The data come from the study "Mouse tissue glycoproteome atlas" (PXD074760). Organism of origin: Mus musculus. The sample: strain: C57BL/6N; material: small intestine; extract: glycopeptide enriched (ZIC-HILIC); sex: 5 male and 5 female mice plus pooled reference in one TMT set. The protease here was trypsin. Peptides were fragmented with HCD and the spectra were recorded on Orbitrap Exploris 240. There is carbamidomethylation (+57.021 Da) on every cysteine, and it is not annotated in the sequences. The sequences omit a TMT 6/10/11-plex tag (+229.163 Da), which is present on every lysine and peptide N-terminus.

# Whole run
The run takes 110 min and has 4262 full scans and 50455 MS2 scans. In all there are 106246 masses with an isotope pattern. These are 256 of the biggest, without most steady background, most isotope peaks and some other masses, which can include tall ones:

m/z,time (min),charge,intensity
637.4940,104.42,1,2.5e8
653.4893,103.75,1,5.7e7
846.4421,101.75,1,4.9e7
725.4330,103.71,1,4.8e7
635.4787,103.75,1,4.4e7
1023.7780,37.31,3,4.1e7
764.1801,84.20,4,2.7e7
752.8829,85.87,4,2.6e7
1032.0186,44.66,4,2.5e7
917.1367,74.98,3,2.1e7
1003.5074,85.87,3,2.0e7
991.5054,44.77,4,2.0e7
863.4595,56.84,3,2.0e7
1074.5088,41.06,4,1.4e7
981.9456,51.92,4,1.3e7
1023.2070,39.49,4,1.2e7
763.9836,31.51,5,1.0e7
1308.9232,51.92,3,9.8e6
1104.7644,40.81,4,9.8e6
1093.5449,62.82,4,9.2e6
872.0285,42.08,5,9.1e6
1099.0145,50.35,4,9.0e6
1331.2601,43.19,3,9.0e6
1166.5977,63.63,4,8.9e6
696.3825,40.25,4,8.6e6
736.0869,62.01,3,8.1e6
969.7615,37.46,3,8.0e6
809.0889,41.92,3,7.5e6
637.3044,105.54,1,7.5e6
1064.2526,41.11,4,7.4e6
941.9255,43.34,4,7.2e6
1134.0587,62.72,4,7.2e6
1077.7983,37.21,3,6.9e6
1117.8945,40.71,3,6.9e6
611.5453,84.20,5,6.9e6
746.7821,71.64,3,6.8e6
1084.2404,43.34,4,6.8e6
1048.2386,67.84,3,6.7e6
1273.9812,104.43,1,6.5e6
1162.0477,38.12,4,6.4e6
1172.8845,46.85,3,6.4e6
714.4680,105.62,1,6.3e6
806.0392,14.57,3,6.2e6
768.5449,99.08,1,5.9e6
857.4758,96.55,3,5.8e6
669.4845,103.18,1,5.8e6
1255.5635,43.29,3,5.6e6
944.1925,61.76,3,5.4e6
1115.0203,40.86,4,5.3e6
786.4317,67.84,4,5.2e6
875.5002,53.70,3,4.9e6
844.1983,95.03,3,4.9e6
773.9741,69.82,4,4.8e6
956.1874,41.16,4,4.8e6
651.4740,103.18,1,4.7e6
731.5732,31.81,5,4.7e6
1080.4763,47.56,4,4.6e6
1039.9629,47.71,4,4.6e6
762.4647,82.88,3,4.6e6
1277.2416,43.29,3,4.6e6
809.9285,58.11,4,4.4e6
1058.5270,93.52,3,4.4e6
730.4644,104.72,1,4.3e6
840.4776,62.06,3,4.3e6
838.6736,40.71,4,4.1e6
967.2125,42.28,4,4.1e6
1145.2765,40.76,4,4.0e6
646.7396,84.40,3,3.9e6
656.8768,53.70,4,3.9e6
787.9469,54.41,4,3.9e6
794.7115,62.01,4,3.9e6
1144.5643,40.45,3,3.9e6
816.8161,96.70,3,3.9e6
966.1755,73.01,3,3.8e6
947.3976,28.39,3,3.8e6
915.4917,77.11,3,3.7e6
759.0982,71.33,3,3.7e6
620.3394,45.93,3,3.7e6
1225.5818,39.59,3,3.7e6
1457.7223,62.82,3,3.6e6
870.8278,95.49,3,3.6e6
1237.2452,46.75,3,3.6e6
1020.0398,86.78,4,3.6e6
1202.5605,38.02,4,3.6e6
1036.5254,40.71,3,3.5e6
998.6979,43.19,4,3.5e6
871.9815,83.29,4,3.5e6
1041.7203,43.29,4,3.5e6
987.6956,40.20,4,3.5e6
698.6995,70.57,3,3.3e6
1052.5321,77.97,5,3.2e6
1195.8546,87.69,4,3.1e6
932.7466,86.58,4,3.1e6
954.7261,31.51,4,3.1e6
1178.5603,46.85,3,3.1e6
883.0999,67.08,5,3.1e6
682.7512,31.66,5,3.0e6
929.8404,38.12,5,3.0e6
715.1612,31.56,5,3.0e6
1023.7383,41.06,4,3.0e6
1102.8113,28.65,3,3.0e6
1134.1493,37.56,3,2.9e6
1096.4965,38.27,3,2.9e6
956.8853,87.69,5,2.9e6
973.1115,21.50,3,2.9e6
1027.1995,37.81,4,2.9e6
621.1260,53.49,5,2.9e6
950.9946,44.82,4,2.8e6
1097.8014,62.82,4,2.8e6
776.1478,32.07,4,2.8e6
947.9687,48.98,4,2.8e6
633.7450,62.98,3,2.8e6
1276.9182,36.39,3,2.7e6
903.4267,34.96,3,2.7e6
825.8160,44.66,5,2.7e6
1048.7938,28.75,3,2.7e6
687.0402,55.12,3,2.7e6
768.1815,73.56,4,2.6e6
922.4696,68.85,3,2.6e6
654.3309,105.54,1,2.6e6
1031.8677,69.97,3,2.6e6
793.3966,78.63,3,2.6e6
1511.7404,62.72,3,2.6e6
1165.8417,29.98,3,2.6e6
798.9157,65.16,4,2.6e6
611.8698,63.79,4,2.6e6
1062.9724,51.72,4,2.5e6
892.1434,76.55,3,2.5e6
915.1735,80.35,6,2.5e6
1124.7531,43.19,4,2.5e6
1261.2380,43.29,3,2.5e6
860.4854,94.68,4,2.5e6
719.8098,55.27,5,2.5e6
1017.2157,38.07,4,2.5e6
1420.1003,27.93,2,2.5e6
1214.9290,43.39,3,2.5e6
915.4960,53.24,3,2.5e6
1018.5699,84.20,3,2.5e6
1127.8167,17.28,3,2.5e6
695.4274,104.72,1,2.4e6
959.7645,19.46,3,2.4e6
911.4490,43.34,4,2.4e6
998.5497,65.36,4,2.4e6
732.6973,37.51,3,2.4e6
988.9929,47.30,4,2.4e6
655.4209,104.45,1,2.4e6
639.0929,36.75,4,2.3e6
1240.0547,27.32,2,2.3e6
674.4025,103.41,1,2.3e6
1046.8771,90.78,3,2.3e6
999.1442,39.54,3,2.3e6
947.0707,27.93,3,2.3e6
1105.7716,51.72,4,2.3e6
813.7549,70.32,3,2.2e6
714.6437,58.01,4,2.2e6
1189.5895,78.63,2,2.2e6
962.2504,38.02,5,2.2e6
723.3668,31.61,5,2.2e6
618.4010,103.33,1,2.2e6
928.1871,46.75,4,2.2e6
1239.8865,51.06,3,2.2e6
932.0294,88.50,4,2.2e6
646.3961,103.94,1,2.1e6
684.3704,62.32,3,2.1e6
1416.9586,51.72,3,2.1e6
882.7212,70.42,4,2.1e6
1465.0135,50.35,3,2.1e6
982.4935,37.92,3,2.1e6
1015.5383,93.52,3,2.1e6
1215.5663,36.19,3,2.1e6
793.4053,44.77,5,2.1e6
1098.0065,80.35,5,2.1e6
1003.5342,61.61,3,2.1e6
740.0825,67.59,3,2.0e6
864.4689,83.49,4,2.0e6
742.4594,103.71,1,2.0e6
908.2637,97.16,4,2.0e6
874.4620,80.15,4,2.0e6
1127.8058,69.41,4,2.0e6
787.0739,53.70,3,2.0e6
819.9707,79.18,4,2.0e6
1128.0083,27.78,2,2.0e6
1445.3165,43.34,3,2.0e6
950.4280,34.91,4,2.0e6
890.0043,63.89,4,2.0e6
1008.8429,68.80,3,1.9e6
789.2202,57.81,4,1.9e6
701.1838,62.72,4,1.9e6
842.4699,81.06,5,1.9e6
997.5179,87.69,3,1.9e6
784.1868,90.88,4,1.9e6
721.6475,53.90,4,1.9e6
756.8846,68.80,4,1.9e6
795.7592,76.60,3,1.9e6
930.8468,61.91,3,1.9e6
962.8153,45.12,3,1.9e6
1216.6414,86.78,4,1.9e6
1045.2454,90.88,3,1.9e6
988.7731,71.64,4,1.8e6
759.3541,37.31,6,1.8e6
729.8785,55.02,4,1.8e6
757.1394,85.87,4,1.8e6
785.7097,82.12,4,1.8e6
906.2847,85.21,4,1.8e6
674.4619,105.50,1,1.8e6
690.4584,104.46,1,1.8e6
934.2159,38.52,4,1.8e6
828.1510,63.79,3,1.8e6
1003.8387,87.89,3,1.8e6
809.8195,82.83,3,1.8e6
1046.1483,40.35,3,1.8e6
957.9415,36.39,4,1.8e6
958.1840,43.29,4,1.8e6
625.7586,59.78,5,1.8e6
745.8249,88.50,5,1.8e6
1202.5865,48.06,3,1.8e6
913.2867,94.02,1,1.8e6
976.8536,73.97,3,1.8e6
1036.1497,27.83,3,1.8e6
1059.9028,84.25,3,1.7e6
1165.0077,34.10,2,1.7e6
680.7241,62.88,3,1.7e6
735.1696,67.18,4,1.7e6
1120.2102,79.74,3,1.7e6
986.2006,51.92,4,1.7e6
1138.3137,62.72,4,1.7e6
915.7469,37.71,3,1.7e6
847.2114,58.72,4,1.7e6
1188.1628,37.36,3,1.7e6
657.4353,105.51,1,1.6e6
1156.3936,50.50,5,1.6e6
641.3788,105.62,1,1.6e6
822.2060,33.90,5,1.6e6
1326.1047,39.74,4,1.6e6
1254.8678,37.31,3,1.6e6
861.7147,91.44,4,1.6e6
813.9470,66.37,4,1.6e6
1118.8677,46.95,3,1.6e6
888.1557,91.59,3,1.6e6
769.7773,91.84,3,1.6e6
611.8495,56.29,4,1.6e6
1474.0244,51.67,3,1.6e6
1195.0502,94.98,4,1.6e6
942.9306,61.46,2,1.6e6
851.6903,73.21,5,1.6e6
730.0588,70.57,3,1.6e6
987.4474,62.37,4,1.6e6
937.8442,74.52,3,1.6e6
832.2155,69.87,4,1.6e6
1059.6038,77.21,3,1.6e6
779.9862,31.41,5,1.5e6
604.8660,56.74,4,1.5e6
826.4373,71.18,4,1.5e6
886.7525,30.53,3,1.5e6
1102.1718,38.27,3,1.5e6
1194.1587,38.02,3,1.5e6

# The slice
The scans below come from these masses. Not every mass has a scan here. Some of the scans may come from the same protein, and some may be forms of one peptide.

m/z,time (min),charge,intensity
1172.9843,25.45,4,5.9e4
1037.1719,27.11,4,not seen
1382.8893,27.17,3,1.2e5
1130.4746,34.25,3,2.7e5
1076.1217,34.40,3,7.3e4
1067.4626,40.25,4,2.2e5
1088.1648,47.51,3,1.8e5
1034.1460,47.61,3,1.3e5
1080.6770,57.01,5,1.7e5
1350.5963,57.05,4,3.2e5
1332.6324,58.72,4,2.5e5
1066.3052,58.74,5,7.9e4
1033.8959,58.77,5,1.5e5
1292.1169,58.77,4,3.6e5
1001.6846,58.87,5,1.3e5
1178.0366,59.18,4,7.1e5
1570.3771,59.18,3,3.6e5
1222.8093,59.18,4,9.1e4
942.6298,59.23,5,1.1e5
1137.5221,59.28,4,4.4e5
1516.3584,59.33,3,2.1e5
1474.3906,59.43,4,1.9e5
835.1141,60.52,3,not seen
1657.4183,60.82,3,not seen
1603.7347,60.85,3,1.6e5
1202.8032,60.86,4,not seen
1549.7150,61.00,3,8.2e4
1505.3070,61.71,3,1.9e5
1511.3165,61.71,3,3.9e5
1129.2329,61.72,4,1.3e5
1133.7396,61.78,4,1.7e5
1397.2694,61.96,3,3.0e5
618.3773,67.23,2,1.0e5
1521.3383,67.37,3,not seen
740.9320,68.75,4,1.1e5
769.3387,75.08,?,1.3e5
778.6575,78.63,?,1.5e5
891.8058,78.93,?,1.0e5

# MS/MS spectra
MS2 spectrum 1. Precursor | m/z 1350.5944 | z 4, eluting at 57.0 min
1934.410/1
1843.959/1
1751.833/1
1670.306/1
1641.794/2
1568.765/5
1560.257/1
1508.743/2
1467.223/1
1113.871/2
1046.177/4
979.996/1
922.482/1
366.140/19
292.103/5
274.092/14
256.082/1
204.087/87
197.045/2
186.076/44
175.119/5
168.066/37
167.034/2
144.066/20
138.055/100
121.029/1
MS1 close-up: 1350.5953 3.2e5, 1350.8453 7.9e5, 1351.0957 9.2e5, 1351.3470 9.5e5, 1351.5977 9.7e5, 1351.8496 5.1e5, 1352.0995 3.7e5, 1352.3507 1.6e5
Assigned peaks: no assignments
Putative peptide: not identified

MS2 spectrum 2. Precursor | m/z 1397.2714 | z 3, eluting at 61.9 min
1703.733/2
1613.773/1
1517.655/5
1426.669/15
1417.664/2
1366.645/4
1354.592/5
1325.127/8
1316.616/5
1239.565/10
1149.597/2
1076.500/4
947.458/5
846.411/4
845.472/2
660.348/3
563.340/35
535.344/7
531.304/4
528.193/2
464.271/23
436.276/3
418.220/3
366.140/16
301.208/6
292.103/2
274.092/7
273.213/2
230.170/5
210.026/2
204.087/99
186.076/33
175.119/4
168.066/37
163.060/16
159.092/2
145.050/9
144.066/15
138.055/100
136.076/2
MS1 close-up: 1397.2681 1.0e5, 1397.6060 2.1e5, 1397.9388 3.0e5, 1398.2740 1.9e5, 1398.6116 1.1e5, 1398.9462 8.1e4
Assigned peaks:
y1	175.119
y3	418.220
y4	531.304
y5	660.348
y7	846.411
y8	947.458
y9	1076.500
y10	1239.565
y11	1354.592
y12	1517.655
y13	1703.733
b1	301.208
b2	464.271
b3	563.340
b6	845.472
a1	273.213
a2	436.276
a3	535.344
HexNAc fragment oxonium	138.055
HexNAc fragment oxonium	144.066
HexNAc-2H2O oxonium	168.066
HexNAc-H2O oxonium	186.076
HexNAc oxonium	204.087
HexHexNAc oxonium	366.140
Hex2HexNAc oxonium	528.193
Y0²⁺	1325.127
Y1²⁺	1426.669
imm Y	136.076
imm W	159.092
cleaved tag	230.170
Putative peptide: AYVPNATWYDYETGEELGWR carrying about 1541 Da of N-glycan of unsettled composition, strong

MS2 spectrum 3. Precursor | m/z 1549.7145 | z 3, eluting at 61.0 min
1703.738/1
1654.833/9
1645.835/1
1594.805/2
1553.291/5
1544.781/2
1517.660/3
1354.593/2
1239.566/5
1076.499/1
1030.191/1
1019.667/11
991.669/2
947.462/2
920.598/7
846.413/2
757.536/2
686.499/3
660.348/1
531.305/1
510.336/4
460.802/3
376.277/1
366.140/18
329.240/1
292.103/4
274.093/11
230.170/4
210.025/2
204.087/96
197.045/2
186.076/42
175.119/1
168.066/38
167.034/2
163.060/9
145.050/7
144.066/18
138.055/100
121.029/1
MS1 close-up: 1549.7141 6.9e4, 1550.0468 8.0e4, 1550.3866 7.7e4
Assigned peaks:
y1	175.119
y4	531.305
y5	660.348
y7	846.413
y8	947.462
y9	1076.499
y10	1239.566
y11	1354.593
y12	1517.660
y13	1703.738
b1	329.240
b2	686.499
b3	757.536
b4	920.598
b4²⁺	460.802
b5	1019.667
b5²⁺	510.336
a5	991.669
HexNAc fragment oxonium	138.055
HexNAc fragment oxonium	144.066
HexNAc-2H2O oxonium	168.066
HexNAc-H2O oxonium	186.076
HexNAc oxonium	204.087
HexHexNAc oxonium	366.140
Y0²⁺	1553.291
Y1²⁺	1654.833
cleaved tag	230.170
Putative peptide: VKAYVPNATWYDYETGEELGWR, glycosylated (about 1541 Da of glycan, composition uncertain), taking the precursor as the M+1 isotope peak, strong

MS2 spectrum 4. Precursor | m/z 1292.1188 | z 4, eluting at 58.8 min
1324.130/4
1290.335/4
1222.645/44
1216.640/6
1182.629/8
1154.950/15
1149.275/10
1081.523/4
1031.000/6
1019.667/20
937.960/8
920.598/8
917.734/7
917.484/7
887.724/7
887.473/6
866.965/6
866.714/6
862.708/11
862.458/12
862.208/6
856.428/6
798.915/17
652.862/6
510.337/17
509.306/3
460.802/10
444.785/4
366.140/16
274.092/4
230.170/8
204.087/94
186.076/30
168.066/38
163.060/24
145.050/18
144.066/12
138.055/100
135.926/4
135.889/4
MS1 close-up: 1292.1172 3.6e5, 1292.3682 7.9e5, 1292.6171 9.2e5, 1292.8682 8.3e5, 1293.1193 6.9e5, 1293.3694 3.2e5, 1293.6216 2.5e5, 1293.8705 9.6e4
Assigned peaks:
y5²⁺	444.785
y6²⁺	509.306
y9²⁺	652.862
y11²⁺	798.915
y12²⁺	856.428
y13²⁺	937.960
y14²⁺	1031.000
y15²⁺	1081.523
b4	920.598
b4²⁺	460.802
b5	1019.667
b5²⁺	510.337
HexNAc fragment oxonium	138.055
HexNAc fragment oxonium	144.066
HexNAc-2H2O oxonium	168.066
HexNAc-H2O oxonium	186.076
HexNAc oxonium	204.087
HexHexNAc oxonium	366.140
Y0³⁺	1154.950
Y1³⁺	1222.645
Y2³⁺	1290.335
cleaved tag	230.170
Putative peptide: VKAYVPNATWYDYETGEELGWRK, glycosylated (about 1703 Da of glycan, composition uncertain), strong

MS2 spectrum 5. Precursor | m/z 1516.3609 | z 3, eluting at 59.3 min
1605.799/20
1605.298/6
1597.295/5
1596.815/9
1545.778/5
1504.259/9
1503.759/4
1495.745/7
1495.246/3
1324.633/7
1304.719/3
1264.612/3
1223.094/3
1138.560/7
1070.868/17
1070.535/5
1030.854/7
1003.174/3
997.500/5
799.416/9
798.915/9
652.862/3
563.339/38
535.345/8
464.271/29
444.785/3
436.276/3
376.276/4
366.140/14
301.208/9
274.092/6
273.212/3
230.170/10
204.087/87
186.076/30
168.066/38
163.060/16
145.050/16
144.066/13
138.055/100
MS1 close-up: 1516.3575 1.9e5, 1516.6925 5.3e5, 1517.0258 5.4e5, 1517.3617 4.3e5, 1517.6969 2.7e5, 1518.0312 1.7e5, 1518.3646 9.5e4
Assigned peaks:
y1	376.276
y5²⁺	444.785
y9	1304.719
y9²⁺	652.862
y11	1596.815
y11²⁺	798.915
b1	301.208
b2	464.271
b3	563.339
a1	273.212
a2	436.276
a3	535.345
HexNAc fragment oxonium	138.055
HexNAc fragment oxonium	144.066
HexNAc-2H2O oxonium	168.066
HexNAc-H2O oxonium	186.076
HexNAc oxonium	204.087
HexHexNAc oxonium	366.140
Y1³⁺	1070.535
Y0²⁺	1503.759
Y1²⁺	1605.298
cleaved tag	230.170
y11²⁺ 13C	799.416
Y1³⁺ 13C	1070.868
Y0²⁺ 13C	1504.259
Y1²⁺ 13C	1605.799
Putative peptide: AYVPNATWYDYETGEELGWRK, glycosylated (about 1541 Da of glycan, composition uncertain), strong

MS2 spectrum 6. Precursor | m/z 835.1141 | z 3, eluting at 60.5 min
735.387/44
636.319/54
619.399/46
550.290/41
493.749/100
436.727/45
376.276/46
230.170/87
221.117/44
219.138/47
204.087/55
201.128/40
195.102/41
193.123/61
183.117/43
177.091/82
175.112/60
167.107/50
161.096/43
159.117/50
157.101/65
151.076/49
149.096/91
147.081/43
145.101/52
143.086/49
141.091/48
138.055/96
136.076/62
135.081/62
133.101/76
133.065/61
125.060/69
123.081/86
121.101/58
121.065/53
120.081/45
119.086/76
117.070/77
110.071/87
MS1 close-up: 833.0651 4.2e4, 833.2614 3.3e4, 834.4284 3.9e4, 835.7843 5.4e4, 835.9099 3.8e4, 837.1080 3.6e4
Assigned peaks:
y1	376.276
y4	619.399
b3	636.319
b4	735.387
b5²⁺	436.727
b6²⁺	493.749
b7²⁺	550.290
imm H	110.071
imm Y	136.076
cleaved tag	230.170
Putative peptide: QYDVHNLYGYSMAIATAK, strong

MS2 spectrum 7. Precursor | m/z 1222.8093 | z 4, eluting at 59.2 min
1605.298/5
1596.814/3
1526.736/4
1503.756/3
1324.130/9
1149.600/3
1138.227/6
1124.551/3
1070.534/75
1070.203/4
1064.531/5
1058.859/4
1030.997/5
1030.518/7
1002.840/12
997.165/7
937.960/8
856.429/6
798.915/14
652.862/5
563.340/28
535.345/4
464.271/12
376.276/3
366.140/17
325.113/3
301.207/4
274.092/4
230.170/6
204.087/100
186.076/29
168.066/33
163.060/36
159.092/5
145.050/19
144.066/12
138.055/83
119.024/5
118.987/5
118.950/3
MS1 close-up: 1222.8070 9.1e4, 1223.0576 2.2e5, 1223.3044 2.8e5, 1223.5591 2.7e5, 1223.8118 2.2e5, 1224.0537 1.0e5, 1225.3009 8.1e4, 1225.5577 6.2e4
Assigned peaks:
y1	376.276
y9²⁺	652.862
y11	1596.814
y11²⁺	798.915
y12²⁺	856.429
y13²⁺	937.960
y14²⁺	1030.997
b1	301.207
b2	464.271
b3	563.340
a3	535.345
HexNAc fragment oxonium	138.055
HexNAc fragment oxonium	144.066
HexNAc-2H2O oxonium	168.066
HexNAc-H2O oxonium	186.076
HexNAc oxonium	204.087
NeuAc-H2O oxonium	274.092
HexHexNAc oxonium	366.140
Y0³⁺	1002.840
Y1³⁺	1070.534
Y2³⁺	1138.227
Y0²⁺	1503.756
Y1²⁺	1605.298
imm W	159.092
cleaved tag	230.170
Putative peptide: AYVPNATWYDYETGEELGWRK plus an N-glycan near 1882 Da; its composition is open, strong

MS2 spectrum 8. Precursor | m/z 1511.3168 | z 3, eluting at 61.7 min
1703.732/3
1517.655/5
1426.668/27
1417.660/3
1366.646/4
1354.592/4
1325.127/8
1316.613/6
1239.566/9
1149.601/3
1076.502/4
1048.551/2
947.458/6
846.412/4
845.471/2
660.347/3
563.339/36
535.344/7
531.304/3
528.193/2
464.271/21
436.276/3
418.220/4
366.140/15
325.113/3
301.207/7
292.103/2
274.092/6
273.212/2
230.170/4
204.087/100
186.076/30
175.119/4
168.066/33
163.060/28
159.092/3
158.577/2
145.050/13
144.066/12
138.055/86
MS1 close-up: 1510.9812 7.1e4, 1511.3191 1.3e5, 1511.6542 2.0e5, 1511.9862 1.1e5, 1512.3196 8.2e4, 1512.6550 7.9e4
Assigned peaks:
y1	175.119
y3	418.220
y4	531.304
y5	660.347
y7	846.412
y8	947.458
y9	1076.502
y10	1239.566
y11	1354.592
y12	1517.655
y13	1703.732
b1	301.207
b2	464.271
b3	563.339
b6	845.471
a1	273.212
a2	436.276
a3	535.344
HexNAc fragment oxonium	138.055
HexNAc fragment oxonium	144.066
HexNAc-2H2O oxonium	168.066
HexNAc-H2O oxonium	186.076
HexNAc oxonium	204.087
NeuAc-H2O oxonium	274.092
NeuAc oxonium	292.103
HexHexNAc oxonium	366.140
Hex2HexNAc oxonium	528.193
Y0²⁺	1325.127
Y1²⁺	1426.668
imm W	159.092
cleaved tag	230.170
Putative peptide: AYVPNATWYDYETGEELGWR carrying about 1882 Da of N-glycan of unsettled composition, taking the precursor as the M+1 isotope peak, strong

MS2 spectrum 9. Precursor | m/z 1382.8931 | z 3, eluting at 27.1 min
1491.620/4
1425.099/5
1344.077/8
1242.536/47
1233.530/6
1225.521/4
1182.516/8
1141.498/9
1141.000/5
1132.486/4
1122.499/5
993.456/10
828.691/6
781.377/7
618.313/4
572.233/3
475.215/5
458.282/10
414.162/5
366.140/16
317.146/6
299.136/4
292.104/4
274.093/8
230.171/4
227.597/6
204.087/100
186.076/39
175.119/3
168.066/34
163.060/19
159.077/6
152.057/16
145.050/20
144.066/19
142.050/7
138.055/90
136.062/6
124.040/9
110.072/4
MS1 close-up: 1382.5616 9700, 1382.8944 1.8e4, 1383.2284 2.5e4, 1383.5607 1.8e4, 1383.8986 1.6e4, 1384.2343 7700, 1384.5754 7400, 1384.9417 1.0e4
Assigned peaks:
y1	175.119
b2	458.282
b3	618.313
b4	781.377
b6	993.456
b7	1122.499
HexNAc fragment oxonium	138.055
HexNAc fragment oxonium	144.066
HexNAc-2H2O oxonium	168.066
HexNAc-H2O oxonium	186.076
HexNAc oxonium	204.087
HexHexNAc oxonium	366.140
Y1³⁺	828.691
Y0²⁺	1141.000
Y1²⁺	1242.536
Y2²⁺	1344.077
Y3²⁺	1425.099
int. AS	159.077
imm H	110.072
cleaved tag	230.171
Y0²⁺ 13C	1141.498
Putative peptide: IDCYPDEHGASEANCSAR with an N-glycan of about 1865 Da, composition not settled, taking the precursor as the M+1 isotope peak, strong

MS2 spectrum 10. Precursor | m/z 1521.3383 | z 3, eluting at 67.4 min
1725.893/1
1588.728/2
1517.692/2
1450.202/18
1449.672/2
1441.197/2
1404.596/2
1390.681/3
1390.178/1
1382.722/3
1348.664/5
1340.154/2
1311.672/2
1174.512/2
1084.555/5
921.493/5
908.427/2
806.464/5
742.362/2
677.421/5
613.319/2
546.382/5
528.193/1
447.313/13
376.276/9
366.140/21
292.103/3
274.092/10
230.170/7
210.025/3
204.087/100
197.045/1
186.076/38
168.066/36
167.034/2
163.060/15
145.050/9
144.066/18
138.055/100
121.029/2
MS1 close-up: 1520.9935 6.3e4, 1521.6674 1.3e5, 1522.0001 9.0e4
Assigned peaks:
y1	376.276
y2	447.313
y3	546.382
y4	677.421
y5	806.464
y6	921.493
y7	1084.555
y9	1311.672
y10	1382.722
y13	1725.893
b3	613.319
b4	742.362
HexNAc fragment oxonium	138.055
HexNAc fragment oxonium	144.066
HexNAc-2H2O oxonium	168.066
HexNAc-H2O oxonium	186.076
HexNAc oxonium	204.087
HexHexNAc oxonium	366.140
Hex2HexNAc oxonium	528.193
Y0²⁺	1348.664
Y1²⁺	1450.202
cleaved tag	230.170
Putative peptide: YGYENDTEIANLYDEMVAK, glycosylated (about 1865 Da of glycan, composition uncertain), taking the precursor as the M+1 isotope peak, strong

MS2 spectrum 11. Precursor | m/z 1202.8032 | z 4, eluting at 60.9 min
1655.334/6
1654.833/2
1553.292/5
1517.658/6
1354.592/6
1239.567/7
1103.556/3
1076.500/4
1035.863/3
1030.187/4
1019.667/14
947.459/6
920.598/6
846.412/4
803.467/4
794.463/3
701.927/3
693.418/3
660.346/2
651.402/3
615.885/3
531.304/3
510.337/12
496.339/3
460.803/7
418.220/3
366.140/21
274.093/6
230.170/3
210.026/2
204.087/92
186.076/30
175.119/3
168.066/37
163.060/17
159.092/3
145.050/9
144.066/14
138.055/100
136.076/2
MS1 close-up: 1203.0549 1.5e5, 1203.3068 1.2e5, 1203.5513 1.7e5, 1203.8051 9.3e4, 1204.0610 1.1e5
Assigned peaks:
y1	175.119
y3	418.220
y4	531.304
y5	660.346
y7	846.412
y8	947.459
y9	1076.500
y10	1239.567
y11	1354.592
y12	1517.658
b4	920.598
b4²⁺	460.803
b5	1019.667
b5²⁺	510.337
b7²⁺	615.885
b8²⁺	651.402
b9²⁺	701.927
b9-NH3²⁺	693.418
HexNAc fragment oxonium	138.055
HexNAc fragment oxonium	144.066
HexNAc-2H2O oxonium	168.066
HexNAc-H2O oxonium	186.076
HexNAc oxonium	204.087
HexHexNAc oxonium	366.140
Y0³⁺	1035.863
Y1³⁺	1103.556
Y0²⁺	1553.292
Y1²⁺	1654.833
imm Y	136.076
imm W	159.092
cleaved tag	230.170
Y1²⁺ 13C	1655.334
Putative peptide: VKAYVPNATWYDYETGEELGWR, glycosylated (about 1703 Da of glycan, composition uncertain), strong

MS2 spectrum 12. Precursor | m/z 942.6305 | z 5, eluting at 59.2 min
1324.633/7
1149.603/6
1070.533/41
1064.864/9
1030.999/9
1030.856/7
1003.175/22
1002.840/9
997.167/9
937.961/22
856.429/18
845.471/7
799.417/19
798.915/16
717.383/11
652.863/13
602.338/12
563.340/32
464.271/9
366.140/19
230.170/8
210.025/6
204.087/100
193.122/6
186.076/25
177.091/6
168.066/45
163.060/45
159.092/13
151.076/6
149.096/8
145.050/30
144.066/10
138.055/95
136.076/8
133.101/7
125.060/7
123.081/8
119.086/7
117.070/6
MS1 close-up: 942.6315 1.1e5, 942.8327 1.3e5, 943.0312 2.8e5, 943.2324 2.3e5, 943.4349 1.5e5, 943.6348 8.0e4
Assigned peaks:
y8²⁺	602.338
y9²⁺	652.863
y10²⁺	717.383
y11²⁺	798.915
y12²⁺	856.429
y13²⁺	937.961
y14²⁺	1030.999
b2	464.271
b3	563.340
b6	845.471
HexNAc fragment oxonium	138.055
HexNAc fragment oxonium	144.066
HexNAc-2H2O oxonium	168.066
HexNAc-H2O oxonium	186.076
HexNAc oxonium	204.087
HexHexNAc oxonium	366.140
Y0³⁺	1002.840
Y1³⁺	1070.533
imm Y	136.076
imm W	159.092
cleaved tag	230.170
y11²⁺ 13C	799.417
Y0³⁺ 13C	1003.175
Putative peptide: AYVPNATWYDYETGEELGWRK plus an N-glycan near 1703 Da; its composition is open, strong

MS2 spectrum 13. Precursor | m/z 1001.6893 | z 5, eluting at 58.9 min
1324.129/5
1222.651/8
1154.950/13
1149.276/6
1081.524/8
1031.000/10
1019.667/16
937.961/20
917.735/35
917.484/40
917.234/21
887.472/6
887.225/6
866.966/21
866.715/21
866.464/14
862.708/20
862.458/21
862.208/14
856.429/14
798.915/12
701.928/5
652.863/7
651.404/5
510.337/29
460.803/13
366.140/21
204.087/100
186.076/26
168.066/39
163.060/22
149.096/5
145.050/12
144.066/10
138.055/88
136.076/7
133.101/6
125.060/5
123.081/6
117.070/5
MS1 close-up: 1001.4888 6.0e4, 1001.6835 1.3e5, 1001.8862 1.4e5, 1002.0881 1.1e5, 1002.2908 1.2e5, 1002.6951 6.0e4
Assigned peaks:
y9²⁺	652.863
y11²⁺	798.915
y12²⁺	856.429
y13²⁺	937.961
y14²⁺	1031.000
y15²⁺	1081.524
b4²⁺	460.803
b5	1019.667
b5²⁺	510.337
b8²⁺	651.404
b9²⁺	701.928
HexNAc fragment oxonium	138.055
HexNAc fragment oxonium	144.066
HexNAc-2H2O oxonium	168.066
HexNAc-H2O oxonium	186.076
HexNAc oxonium	204.087
HexHexNAc oxonium	366.140
Y0⁴⁺	866.464
Y1⁴⁺	917.234
Y0³⁺	1154.950
Y1³⁺	1222.651
imm Y	136.076
Y0⁴⁺ 13C	866.715
Y0⁴⁺ 13C2	866.966
Y1⁴⁺ 13C	917.484
Y1⁴⁺ 13C2	917.735
Putative peptide: VKAYVPNATWYDYETGEELGWRK with an N-glycan of about 1541 Da, composition not settled, taking the precursor as the M+1 isotope peak, strong

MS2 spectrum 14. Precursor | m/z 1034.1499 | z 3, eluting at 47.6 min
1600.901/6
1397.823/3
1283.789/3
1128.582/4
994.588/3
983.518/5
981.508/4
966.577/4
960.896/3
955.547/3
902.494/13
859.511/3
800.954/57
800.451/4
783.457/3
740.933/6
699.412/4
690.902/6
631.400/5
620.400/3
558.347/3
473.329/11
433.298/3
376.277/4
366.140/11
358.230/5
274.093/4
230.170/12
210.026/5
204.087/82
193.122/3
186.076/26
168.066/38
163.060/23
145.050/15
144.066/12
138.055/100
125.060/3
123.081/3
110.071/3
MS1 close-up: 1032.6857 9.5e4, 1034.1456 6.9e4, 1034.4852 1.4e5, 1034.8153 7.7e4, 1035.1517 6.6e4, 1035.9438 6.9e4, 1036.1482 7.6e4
Assigned peaks:
y1	376.277
y2	473.329
y3	620.400
y4	783.457
y6	955.547
HexNAc fragment oxonium	138.055
HexNAc fragment oxonium	144.066
HexNAc-2H2O oxonium	168.066
HexNAc-H2O oxonium	186.076
HexNAc oxonium	204.087
HexHexNAc oxonium	366.140
Y0²⁺	699.412
Y1²⁺	800.954
Y2²⁺	902.494
Y3²⁺	983.518
Y0	1397.823
Y1	1600.901
cleaved tag	230.170
Putative peptide: NVTAYFPK with an N-glycan of about 1703 Da, composition not settled, strong

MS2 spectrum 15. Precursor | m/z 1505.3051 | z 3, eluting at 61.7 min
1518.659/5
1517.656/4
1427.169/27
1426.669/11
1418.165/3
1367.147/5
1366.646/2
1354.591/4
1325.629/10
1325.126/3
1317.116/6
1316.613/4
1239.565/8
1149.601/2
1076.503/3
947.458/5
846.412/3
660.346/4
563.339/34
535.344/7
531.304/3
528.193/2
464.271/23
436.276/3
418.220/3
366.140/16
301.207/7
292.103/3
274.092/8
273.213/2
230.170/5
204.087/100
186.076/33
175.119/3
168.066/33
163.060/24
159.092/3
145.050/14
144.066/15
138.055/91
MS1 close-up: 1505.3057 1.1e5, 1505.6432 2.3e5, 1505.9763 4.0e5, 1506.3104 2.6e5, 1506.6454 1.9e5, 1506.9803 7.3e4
Assigned peaks:
y1	175.119
y3	418.220
y4	531.304
y5	660.346
y7	846.412
y8	947.458
y9	1076.503
y10	1239.565
y11	1354.591
y12	1517.656
b1	301.207
b2	464.271
b3	563.339
a1	273.213
a2	436.276
a3	535.344
HexNAc fragment oxonium	138.055
HexNAc fragment oxonium	144.066
HexNAc-2H2O oxonium	168.066
HexNAc-H2O oxonium	186.076
HexNAc oxonium	204.087
HexHexNAc oxonium	366.140
Hex2HexNAc oxonium	528.193
Y0²⁺	1325.126
Y1²⁺	1426.669
imm W	159.092
cleaved tag	230.170
Y1²⁺ 13C	1427.169
y12 13C	1518.659
Putative peptide: AYVPNATWYDYETGEELGWR carrying about 1865 Da of N-glycan of unsettled composition, strong

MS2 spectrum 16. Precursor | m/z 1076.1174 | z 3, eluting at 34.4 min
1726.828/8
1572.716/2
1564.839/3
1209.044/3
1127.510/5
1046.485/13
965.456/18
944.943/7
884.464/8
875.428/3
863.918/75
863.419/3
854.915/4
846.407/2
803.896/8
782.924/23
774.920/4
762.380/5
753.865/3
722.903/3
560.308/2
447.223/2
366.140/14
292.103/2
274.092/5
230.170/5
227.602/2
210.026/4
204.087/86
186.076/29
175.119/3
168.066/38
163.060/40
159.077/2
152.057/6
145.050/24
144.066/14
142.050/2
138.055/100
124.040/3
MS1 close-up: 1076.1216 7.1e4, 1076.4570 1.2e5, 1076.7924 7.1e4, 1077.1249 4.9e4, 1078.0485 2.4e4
Assigned peaks:
y1	175.119
b2	447.223
b3	560.308
b5	875.428
HexNAc fragment oxonium	138.055
HexNAc fragment oxonium	144.066
HexNAc-2H2O oxonium	168.066
HexNAc-H2O oxonium	186.076
HexNAc oxonium	204.087
HexHexNAc oxonium	366.140
Y0²⁺	762.380
Y1²⁺	863.918
Y2²⁺	965.456
Y3²⁺	1046.485
Y4²⁺	1127.510
Y1	1726.828
int. AS	159.077
cleaved tag	230.170
Putative peptide: GCIWEASNTTR with an N-glycan of about 1703 Da, composition not settled, strong

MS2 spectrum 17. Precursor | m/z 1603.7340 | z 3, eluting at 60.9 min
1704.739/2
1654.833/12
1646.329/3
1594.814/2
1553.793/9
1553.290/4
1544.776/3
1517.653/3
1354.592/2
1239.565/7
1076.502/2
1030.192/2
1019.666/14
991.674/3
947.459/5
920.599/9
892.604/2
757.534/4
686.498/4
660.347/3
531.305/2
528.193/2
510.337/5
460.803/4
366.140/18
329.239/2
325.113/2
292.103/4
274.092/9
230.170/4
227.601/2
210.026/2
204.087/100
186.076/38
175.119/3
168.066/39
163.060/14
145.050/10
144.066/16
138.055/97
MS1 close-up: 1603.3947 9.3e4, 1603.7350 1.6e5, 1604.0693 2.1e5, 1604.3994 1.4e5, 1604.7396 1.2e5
Assigned peaks:
y1	175.119
y4	531.305
y5	660.347
y8	947.459
y9	1076.502
y10	1239.565
y11	1354.592
y12	1517.653
b1	329.239
b2	686.498
b3	757.534
b4	920.599
b4²⁺	460.803
b5	1019.666
b5²⁺	510.337
a4	892.604
a5	991.674
HexNAc fragment oxonium	138.055
HexNAc fragment oxonium	144.066
HexNAc-2H2O oxonium	168.066
HexNAc-H2O oxonium	186.076
HexNAc oxonium	204.087
HexHexNAc oxonium	366.140
Hex2HexNAc oxonium	528.193
Y0²⁺	1553.290
Y1²⁺	1654.833
cleaved tag	230.170
Y0²⁺ 13C	1553.793
Putative peptide: VKAYVPNATWYDYETGEELGWR, glycosylated (about 1703 Da of glycan, composition uncertain), taking the precursor as the M+1 isotope peak, strong

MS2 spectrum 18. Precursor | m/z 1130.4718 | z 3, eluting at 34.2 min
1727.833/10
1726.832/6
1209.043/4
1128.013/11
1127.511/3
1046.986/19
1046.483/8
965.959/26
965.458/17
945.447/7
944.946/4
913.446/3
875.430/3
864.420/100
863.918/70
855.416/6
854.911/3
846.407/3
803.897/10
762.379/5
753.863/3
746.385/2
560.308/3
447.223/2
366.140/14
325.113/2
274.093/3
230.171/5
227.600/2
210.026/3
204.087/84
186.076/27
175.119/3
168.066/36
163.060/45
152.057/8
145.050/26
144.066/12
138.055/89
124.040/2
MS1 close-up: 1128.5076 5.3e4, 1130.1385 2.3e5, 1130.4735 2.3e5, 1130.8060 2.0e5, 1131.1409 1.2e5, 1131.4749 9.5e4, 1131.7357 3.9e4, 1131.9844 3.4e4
Assigned peaks:
y1	175.119
b2	447.223
b3	560.308
b4	746.385
b5	875.430
HexNAc fragment oxonium	138.055
HexNAc fragment oxonium	144.066
HexNAc-2H2O oxonium	168.066
HexNAc-H2O oxonium	186.076
HexNAc oxonium	204.087
HexHexNAc oxonium	366.140
Y0²⁺	762.379
Y1²⁺	863.918
Y2²⁺	965.458
Y3²⁺	1046.483
Y4²⁺	1127.511
Y1	1726.832
cleaved tag	230.171
Y1²⁺ 13C	864.420
Y2²⁺ 13C	965.959
Y3²⁺ 13C	1046.986
Y1 13C	1727.833
Putative peptide: GCIWEASNTTR with an N-glycan of about 1865 Da, composition not settled, taking the precursor as the M+1 isotope peak, strong

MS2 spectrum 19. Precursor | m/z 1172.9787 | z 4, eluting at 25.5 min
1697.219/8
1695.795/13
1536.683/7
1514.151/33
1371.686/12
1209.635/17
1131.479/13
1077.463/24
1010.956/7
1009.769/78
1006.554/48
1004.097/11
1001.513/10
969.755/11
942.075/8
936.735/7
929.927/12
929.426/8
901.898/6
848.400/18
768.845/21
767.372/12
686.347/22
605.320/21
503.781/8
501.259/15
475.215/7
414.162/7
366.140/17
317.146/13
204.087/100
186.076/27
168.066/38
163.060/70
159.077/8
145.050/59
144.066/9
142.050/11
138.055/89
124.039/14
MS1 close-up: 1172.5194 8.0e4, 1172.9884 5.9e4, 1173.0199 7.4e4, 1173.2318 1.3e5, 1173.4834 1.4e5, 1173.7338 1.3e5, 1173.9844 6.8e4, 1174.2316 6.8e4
Assigned peaks: no assignments
Putative peptide: no peptide assigned

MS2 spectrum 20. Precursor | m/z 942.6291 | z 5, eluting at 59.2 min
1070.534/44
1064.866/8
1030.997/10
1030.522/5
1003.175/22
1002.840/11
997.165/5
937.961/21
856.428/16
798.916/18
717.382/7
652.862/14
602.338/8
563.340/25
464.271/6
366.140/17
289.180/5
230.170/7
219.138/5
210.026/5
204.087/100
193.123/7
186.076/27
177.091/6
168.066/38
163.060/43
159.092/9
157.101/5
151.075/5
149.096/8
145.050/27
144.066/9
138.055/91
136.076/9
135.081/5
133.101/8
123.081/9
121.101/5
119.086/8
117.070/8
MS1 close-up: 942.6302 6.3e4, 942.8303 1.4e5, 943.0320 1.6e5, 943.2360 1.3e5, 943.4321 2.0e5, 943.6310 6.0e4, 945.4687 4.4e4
Assigned peaks:
y8²⁺	602.338
y9²⁺	652.862
y10²⁺	717.382
y11²⁺	798.916
y12²⁺	856.428
y13²⁺	937.961
y14²⁺	1030.997
b2	464.271
b3	563.340
HexNAc fragment oxonium	138.055
HexNAc fragment oxonium	144.066
HexNAc-2H2O oxonium	168.066
HexNAc-H2O oxonium	186.076
HexNAc oxonium	204.087
HexHexNAc oxonium	366.140
Y0³⁺	1002.840
Y1³⁺	1070.534
imm Y	136.076
imm W	159.092
cleaved tag	230.170
Y0³⁺ 13C	1003.175
Putative peptide: AYVPN[+1702.5813]ATWYDYETGEELGWRK, strong

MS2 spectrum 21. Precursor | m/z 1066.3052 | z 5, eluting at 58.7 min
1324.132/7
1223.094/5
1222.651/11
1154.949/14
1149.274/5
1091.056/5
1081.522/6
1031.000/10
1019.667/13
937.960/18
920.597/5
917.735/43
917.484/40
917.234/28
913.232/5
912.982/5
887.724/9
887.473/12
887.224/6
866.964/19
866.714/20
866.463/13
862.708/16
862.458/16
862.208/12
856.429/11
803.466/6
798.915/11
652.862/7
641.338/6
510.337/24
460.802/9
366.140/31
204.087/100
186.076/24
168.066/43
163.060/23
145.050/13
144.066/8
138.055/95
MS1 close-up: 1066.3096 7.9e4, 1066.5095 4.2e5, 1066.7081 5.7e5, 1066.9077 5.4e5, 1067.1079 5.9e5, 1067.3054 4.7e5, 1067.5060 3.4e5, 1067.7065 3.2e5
Assigned peaks:
y9²⁺	652.862
y11²⁺	798.915
y12²⁺	856.429
y13²⁺	937.960
y14²⁺	1031.000
y15²⁺	1081.522
b4	920.597
b4²⁺	460.802
b5	1019.667
b5²⁺	510.337
HexNAc fragment oxonium	138.055
HexNAc fragment oxonium	144.066
HexNAc-2H2O oxonium	168.066
HexNAc-H2O oxonium	186.076
HexNAc oxonium	204.087
HexHexNAc oxonium	366.140
Y0⁴⁺	866.463
Y1⁴⁺	917.234
Y0³⁺	1154.949
Y1³⁺	1222.651
Y0⁴⁺ 13C	866.714
Y0⁴⁺ 13C2	866.964
Y1⁴⁺ 13C	917.484
Y1⁴⁺ 13C2	917.735
Putative peptide: VKAYVPN[+1864.6342]ATWYDYETGEELGWRK, strong

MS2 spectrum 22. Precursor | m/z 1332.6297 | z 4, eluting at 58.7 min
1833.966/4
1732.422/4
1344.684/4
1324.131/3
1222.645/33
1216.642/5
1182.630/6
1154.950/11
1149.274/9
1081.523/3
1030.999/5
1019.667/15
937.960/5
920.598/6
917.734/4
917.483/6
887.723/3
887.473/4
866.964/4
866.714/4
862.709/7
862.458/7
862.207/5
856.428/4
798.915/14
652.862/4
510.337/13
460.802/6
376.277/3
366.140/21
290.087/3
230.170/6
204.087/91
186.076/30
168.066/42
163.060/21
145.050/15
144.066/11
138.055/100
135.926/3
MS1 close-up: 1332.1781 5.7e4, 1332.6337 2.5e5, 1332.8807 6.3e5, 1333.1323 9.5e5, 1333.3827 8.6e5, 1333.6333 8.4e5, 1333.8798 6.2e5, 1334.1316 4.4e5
Assigned peaks:
y1	376.277
y9²⁺	652.862
y11²⁺	798.915
y12²⁺	856.428
y13²⁺	937.960
y14²⁺	1030.999
y15²⁺	1081.523
b4	920.598
b4²⁺	460.802
b5	1019.667
b5²⁺	510.337
b19²⁺	1344.684
HexNAc fragment oxonium	138.055
HexNAc fragment oxonium	144.066
HexNAc-2H2O oxonium	168.066
HexNAc-H2O oxonium	186.076
HexNAc oxonium	204.087
HexHexNAc oxonium	366.140
Y0³⁺	1154.950
Y1³⁺	1222.645
cleaved tag	230.170
Putative peptide: VKAYVPN[+1864.6342]ATWYDYETGEELGWRK, strong

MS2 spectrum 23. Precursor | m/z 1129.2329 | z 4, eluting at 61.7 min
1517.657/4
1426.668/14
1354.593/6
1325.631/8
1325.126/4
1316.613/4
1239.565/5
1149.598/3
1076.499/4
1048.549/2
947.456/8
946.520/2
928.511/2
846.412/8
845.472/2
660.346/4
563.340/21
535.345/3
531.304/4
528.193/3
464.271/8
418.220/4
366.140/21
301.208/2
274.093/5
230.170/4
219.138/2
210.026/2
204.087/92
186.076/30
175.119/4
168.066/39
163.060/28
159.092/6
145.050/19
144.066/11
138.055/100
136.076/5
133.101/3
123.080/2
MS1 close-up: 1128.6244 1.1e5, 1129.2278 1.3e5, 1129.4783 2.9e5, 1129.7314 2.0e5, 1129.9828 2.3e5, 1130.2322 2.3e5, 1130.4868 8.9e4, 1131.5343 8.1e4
Assigned peaks:
y1	175.119
y3	418.220
y4	531.304
y5	660.346
y7	846.412
y8	947.456
y9	1076.499
y10	1239.565
y11	1354.593
y12	1517.657
b1	301.208
b2	464.271
b3	563.340
b6	845.472
b7	946.520
b7-H2O	928.511
a3	535.345
HexNAc fragment oxonium	138.055
HexNAc fragment oxonium	144.066
HexNAc-2H2O oxonium	168.066
HexNAc-H2O oxonium	186.076
HexNAc oxonium	204.087
HexHexNAc oxonium	366.140
Hex2HexNAc oxonium	528.193
Y0²⁺	1325.126
Y1²⁺	1426.668
imm Y	136.076
imm W	159.092
cleaved tag	230.170
Y0²⁺ 13C	1325.631
Putative peptide: AYVPNATWYDYETGEELGWR with an N-glycan of about 1865 Da, composition not settled, strong

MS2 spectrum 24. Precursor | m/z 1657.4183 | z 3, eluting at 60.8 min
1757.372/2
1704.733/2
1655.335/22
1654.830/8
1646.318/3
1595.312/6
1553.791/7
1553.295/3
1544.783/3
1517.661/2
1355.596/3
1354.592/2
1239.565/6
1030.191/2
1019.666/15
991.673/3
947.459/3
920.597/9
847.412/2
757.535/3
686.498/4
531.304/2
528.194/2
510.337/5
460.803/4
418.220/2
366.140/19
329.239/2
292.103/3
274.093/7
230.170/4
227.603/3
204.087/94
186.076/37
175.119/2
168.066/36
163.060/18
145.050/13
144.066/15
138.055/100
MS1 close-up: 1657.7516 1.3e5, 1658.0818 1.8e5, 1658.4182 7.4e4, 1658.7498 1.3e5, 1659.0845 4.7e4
Assigned peaks:
y1	175.119
y3	418.220
y4	531.304
y8	947.459
y10	1239.565
y11	1354.592
y12	1517.661
b1	329.239
b2	686.498
b3	757.535
b4	920.597
b4²⁺	460.803
b5	1019.666
b5²⁺	510.337
a5	991.673
HexNAc fragment oxonium	138.055
HexNAc fragment oxonium	144.066
HexNAc-2H2O oxonium	168.066
HexNAc-H2O oxonium	186.076
HexNAc oxonium	204.087
HexHexNAc oxonium	366.140
Hex2HexNAc oxonium	528.194
Y0²⁺	1553.295
Y1²⁺	1654.830
cleaved tag	230.170
y11 13C	1355.596
Y0²⁺ 13C	1553.791
Y1²⁺ 13C	1655.335
Putative peptide: VKAYVPNATWYDYETGEELGWR, glycosylated (about 1865 Da of glycan, composition uncertain), strong

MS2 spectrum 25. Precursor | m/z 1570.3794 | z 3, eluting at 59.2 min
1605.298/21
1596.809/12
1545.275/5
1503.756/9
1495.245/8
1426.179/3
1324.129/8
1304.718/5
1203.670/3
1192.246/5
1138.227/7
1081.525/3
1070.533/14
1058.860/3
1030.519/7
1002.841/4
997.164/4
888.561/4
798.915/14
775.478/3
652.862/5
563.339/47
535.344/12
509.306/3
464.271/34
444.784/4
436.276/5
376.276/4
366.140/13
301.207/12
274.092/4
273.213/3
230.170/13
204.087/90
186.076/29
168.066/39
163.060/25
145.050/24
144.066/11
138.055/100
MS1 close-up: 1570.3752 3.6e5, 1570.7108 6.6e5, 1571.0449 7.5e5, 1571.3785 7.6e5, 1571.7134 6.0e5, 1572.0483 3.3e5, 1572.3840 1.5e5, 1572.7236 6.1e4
Assigned peaks:
y1	376.276
y4	775.478
y5	888.561
y5²⁺	444.784
y6²⁺	509.306
y8	1203.670
y9	1304.718
y9²⁺	652.862
y11	1596.809
y11²⁺	798.915
y15²⁺	1081.525
b1	301.207
b2	464.271
b3	563.339
a1	273.213
a2	436.276
a3	535.344
HexNAc fragment oxonium	138.055
HexNAc fragment oxonium	144.066
HexNAc-2H2O oxonium	168.066
HexNAc-H2O oxonium	186.076
HexNAc oxonium	204.087
HexHexNAc oxonium	366.140
Y0³⁺	1002.841
Y1³⁺	1070.533
Y2³⁺	1138.227
Y3³⁺	1192.246
Y0²⁺	1503.756
Y1²⁺	1605.298
cleaved tag	230.170
Putative peptide: AYVPNATWYDYETGEELGWRK, glycosylated (about 1703 Da of glycan, composition uncertain), strong

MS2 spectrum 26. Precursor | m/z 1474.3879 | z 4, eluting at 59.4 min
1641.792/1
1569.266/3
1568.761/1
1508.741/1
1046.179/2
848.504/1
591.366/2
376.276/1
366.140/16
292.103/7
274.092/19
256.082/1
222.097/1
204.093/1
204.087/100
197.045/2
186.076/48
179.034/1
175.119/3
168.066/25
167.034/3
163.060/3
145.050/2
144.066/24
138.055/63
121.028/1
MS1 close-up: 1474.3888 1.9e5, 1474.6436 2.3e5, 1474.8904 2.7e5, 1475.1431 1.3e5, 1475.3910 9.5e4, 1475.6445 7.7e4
Assigned peaks: no assignments
Putative peptide: not identified

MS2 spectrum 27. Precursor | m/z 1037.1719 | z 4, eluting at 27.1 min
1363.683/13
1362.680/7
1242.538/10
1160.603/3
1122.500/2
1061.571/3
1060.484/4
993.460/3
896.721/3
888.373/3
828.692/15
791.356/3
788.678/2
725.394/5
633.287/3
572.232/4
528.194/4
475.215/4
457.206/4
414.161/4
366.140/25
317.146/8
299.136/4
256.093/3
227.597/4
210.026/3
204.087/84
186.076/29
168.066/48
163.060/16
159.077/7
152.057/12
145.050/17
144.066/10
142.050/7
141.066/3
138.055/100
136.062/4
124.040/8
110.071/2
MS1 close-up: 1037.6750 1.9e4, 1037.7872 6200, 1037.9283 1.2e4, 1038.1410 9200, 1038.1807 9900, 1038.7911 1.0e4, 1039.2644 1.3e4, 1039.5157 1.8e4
Assigned peaks: no assignments
Putative peptide: no reliable match

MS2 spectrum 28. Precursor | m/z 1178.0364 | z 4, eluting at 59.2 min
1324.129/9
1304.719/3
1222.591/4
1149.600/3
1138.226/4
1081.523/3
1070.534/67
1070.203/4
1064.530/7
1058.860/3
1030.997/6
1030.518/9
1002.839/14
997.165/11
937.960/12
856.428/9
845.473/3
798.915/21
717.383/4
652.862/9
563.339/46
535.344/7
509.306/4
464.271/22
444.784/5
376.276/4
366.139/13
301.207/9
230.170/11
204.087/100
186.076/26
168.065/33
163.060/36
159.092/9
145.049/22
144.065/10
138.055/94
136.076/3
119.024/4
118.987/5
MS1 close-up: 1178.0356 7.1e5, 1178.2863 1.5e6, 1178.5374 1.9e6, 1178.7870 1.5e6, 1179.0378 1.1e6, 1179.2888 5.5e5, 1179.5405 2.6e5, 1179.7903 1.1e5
Assigned peaks:
y1	376.276
y5²⁺	444.784
y6²⁺	509.306
y9	1304.719
y9²⁺	652.862
y10²⁺	717.383
y11²⁺	798.915
y12²⁺	856.428
y13²⁺	937.960
y14²⁺	1030.997
y15²⁺	1081.523
y18²⁺	1222.591
b1	301.207
b2	464.271
b3	563.339
b6	845.473
a3	535.344
HexNAc fragment oxonium	138.055
HexNAc fragment oxonium	144.065
HexNAc-2H2O oxonium	168.065
HexNAc-H2O oxonium	186.076
HexNAc oxonium	204.087
HexHexNAc oxonium	366.139
Y0³⁺	1002.839
Y1³⁺	1070.534
Y2³⁺	1138.226
imm Y	136.076
imm W	159.092
cleaved tag	230.170
Putative peptide: AYVPNATWYDYETGEELGWRK with an N-glycan of about 1703 Da, composition not settled, strong

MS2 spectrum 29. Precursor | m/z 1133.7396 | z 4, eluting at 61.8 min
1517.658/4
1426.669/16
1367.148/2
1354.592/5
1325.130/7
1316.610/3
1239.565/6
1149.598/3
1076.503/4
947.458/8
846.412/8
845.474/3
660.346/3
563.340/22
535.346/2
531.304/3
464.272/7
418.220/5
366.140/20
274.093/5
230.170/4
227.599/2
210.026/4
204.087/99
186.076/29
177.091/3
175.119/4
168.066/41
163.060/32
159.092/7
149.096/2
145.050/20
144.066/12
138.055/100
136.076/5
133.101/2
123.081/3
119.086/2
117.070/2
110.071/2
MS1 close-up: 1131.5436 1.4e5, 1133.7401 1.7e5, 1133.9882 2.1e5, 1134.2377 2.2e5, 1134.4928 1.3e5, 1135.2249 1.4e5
Assigned peaks:
y1	175.119
y3	418.220
y4	531.304
y5	660.346
y7	846.412
y8	947.458
y9	1076.503
y10	1239.565
y11	1354.592
y12	1517.658
b2	464.272
b3	563.340
b6	845.474
a3	535.346
HexNAc fragment oxonium	138.055
HexNAc fragment oxonium	144.066
HexNAc-2H2O oxonium	168.066
HexNAc-H2O oxonium	186.076
HexNAc oxonium	204.087
NeuAc-H2O oxonium	274.093
HexHexNAc oxonium	366.140
Y0²⁺	1325.130
Y1²⁺	1426.669
imm Y	136.076
imm W	159.092
cleaved tag	230.170
Putative peptide: AYVPNATWYDYETGEELGWR with an N-glycan of about 1882 Da, composition not settled, taking the precursor as the M+1 isotope peak, strong

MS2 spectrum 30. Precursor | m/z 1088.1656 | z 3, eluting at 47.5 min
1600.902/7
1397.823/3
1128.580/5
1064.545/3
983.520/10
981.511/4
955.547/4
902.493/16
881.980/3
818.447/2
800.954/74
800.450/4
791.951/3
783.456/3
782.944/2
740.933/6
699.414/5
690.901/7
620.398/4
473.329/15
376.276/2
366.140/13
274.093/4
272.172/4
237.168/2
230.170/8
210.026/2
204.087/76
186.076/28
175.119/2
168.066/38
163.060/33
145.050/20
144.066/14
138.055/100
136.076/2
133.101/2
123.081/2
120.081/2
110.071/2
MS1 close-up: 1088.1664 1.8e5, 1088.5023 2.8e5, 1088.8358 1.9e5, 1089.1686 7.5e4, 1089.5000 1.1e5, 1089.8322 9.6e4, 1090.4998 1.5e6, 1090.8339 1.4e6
Assigned peaks:
y1	376.276
y2	473.329
y2²⁺	237.168
y3	620.398
y4	783.456
y6	955.547
HexNAc fragment oxonium	138.055
HexNAc fragment oxonium	144.066
HexNAc-2H2O oxonium	168.066
HexNAc-H2O oxonium	186.076
HexNAc oxonium	204.087
HexHexNAc oxonium	366.140
Y0²⁺	699.414
Y1²⁺	800.954
Y2²⁺	902.493
Y3²⁺	983.520
Y4²⁺	1064.545
Y0	1397.823
Y1	1600.902
imm F	120.081
imm Y	136.076
cleaved tag	230.170
Putative peptide: NVTAYFPK with an N-glycan of about 1865 Da, composition not settled, strong

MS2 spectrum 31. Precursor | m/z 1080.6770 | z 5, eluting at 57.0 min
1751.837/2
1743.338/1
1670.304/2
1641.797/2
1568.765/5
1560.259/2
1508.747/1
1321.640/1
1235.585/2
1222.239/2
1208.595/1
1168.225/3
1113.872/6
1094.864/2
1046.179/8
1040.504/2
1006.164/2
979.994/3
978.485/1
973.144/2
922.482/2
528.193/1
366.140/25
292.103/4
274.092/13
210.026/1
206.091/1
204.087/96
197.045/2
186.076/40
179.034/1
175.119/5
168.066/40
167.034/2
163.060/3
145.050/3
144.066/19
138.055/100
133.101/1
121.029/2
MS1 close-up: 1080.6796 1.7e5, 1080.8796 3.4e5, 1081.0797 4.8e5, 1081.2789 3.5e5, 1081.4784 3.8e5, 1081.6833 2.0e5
Assigned peaks: no assignments
Putative peptide: no peptide assigned

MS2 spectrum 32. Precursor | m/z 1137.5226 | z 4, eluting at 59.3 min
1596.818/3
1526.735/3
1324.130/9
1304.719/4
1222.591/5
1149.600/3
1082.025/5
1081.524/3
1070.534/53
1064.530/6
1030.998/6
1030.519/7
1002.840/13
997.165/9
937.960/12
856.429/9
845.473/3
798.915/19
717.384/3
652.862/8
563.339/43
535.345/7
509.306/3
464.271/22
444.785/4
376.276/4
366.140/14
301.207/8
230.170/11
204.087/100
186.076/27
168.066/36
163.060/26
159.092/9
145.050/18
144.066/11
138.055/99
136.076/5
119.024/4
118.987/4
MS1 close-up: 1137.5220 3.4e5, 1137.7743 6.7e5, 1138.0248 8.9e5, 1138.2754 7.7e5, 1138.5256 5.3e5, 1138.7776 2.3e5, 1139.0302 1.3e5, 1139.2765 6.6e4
Assigned peaks:
y1	376.276
y5²⁺	444.785
y6²⁺	509.306
y9	1304.719
y9²⁺	652.862
y10²⁺	717.384
y11	1596.818
y11²⁺	798.915
y12²⁺	856.429
y13²⁺	937.960
y14²⁺	1030.998
y15²⁺	1081.524
y18²⁺	1222.591
b1	301.207
b2	464.271
b3	563.339
b6	845.473
a3	535.345
HexNAc fragment oxonium	138.055
HexNAc fragment oxonium	144.066
HexNAc-2H2O oxonium	168.066
HexNAc-H2O oxonium	186.076
HexNAc oxonium	204.087
HexHexNAc oxonium	366.140
Y0³⁺	1002.840
Y1³⁺	1070.534
imm Y	136.076
imm W	159.092
cleaved tag	230.170
y15²⁺ 13C	1082.025
Putative peptide: AYVPNATWYDYETGEELGWRK, glycosylated (about 1541 Da of glycan, composition uncertain), strong

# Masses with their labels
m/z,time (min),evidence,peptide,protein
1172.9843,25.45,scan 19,unknown,-
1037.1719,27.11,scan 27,unknown,-
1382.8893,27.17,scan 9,"IDCYPDEHGASEANCSAR plus an N-glycan near 1865 Da; its composition is open, taking the precursor as the M+1 isotope peak",Mgam
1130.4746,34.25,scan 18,"GCIWEASNTTR plus an N-glycan near 1865 Da; its composition is open, taking the precursor as the M+1 isotope peak",Mgam
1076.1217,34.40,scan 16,GCIWEASNTTR plus an N-glycan near 1703 Da; its composition is open,Mgam
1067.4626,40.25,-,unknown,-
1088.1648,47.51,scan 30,"NVTAYFPK with an N-glycan of about 1865 Da, composition not settled",Mgam
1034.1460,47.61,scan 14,NVTAYFPK plus an N-glycan near 1703 Da; its composition is open,Mgam
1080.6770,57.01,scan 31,unknown,-
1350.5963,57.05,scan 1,unknown,-
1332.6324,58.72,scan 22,VKAYVPN[+1864.6342]ATWYDYETGEELGWRK,Mgam
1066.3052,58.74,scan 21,VKAYVPN[+1864.6342]ATWYDYETGEELGWRK,Mgam
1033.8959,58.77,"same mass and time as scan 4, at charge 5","VKAYVPNATWYDYETGEELGWRK, glycosylated (about 1703 Da of glycan, composition uncertain)",Mgam
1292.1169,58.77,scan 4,"VKAYVPNATWYDYETGEELGWRK, glycosylated (about 1703 Da of glycan, composition uncertain)",Mgam
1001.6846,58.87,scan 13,"VKAYVPNATWYDYETGEELGWRK with an N-glycan of about 1541 Da, composition not settled, taking the precursor as the M+1 isotope peak",Mgam
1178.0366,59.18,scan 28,AYVPNATWYDYETGEELGWRK carrying about 1703 Da of N-glycan of unsettled composition,Mgam
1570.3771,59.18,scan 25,"AYVPNATWYDYETGEELGWRK with an N-glycan of about 1703 Da, composition not settled",Mgam
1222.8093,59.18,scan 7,AYVPNATWYDYETGEELGWRK plus an N-glycan near 1882 Da; its composition is open,Mgam
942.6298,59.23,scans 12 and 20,"AYVPNATWYDYETGEELGWRK, glycosylated (about 1703 Da of glycan, composition uncertain)",Mgam
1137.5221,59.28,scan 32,AYVPNATWYDYETGEELGWRK plus an N-glycan near 1541 Da; its composition is open,Mgam
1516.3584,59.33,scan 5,"AYVPNATWYDYETGEELGWRK, glycosylated (about 1541 Da of glycan, composition uncertain)",Mgam
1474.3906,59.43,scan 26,unknown,-
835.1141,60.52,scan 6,QYDVHNLYGYSMAIATAK,Mgam
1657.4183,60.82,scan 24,VKAYVPNATWYDYETGEELGWR plus an N-glycan near 1865 Da; its composition is open,Mgam
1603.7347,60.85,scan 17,"VKAYVPNATWYDYETGEELGWR carrying about 1703 Da of N-glycan of unsettled composition, taking the precursor as the M+1 isotope peak",Mgam
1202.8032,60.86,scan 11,VKAYVPNATWYDYETGEELGWR carrying about 1703 Da of N-glycan of unsettled composition,Mgam
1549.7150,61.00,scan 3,"VKAYVPNATWYDYETGEELGWR plus an N-glycan near 1541 Da; its composition is open, taking the precursor as the M+1 isotope peak",Mgam
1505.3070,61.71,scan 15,"AYVPNATWYDYETGEELGWR, glycosylated (about 1865 Da of glycan, composition uncertain)",Mgam
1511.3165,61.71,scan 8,"AYVPNATWYDYETGEELGWR plus an N-glycan near 1882 Da; its composition is open, taking the precursor as the M+1 isotope peak",Mgam
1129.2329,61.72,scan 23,AYVPNATWYDYETGEELGWR plus an N-glycan near 1865 Da; its composition is open,Mgam
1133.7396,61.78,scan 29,"AYVPNATWYDYETGEELGWR with an N-glycan of about 1882 Da, composition not settled, taking the precursor as the M+1 isotope peak",Mgam
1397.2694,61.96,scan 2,AYVPNATWYDYETGEELGWR carrying about 1541 Da of N-glycan of unsettled composition,Mgam
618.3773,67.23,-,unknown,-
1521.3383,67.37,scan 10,"YGYENDTEIANLYDEMVAK, glycosylated (about 1865 Da of glycan, composition uncertain), taking the precursor as the M+1 isotope peak",Mgam
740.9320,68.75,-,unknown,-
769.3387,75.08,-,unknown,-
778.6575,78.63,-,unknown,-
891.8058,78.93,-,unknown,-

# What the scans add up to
- Scans 2, 3, 4, 5, 6, 7, 8, 9, 10, 11, 12, 13, 14, 15, 16, 17, 18, 20, 21, 22, 23, 24, 25, 28, 29, 30 and 32: 9 peptides of Sucrase-isomaltase, intestinal (Mgam, A0A571BF69). These scans cover residues 553-570, 751-773, 938-966, 1225-1243 and 1646-1653 of its 3616 residues.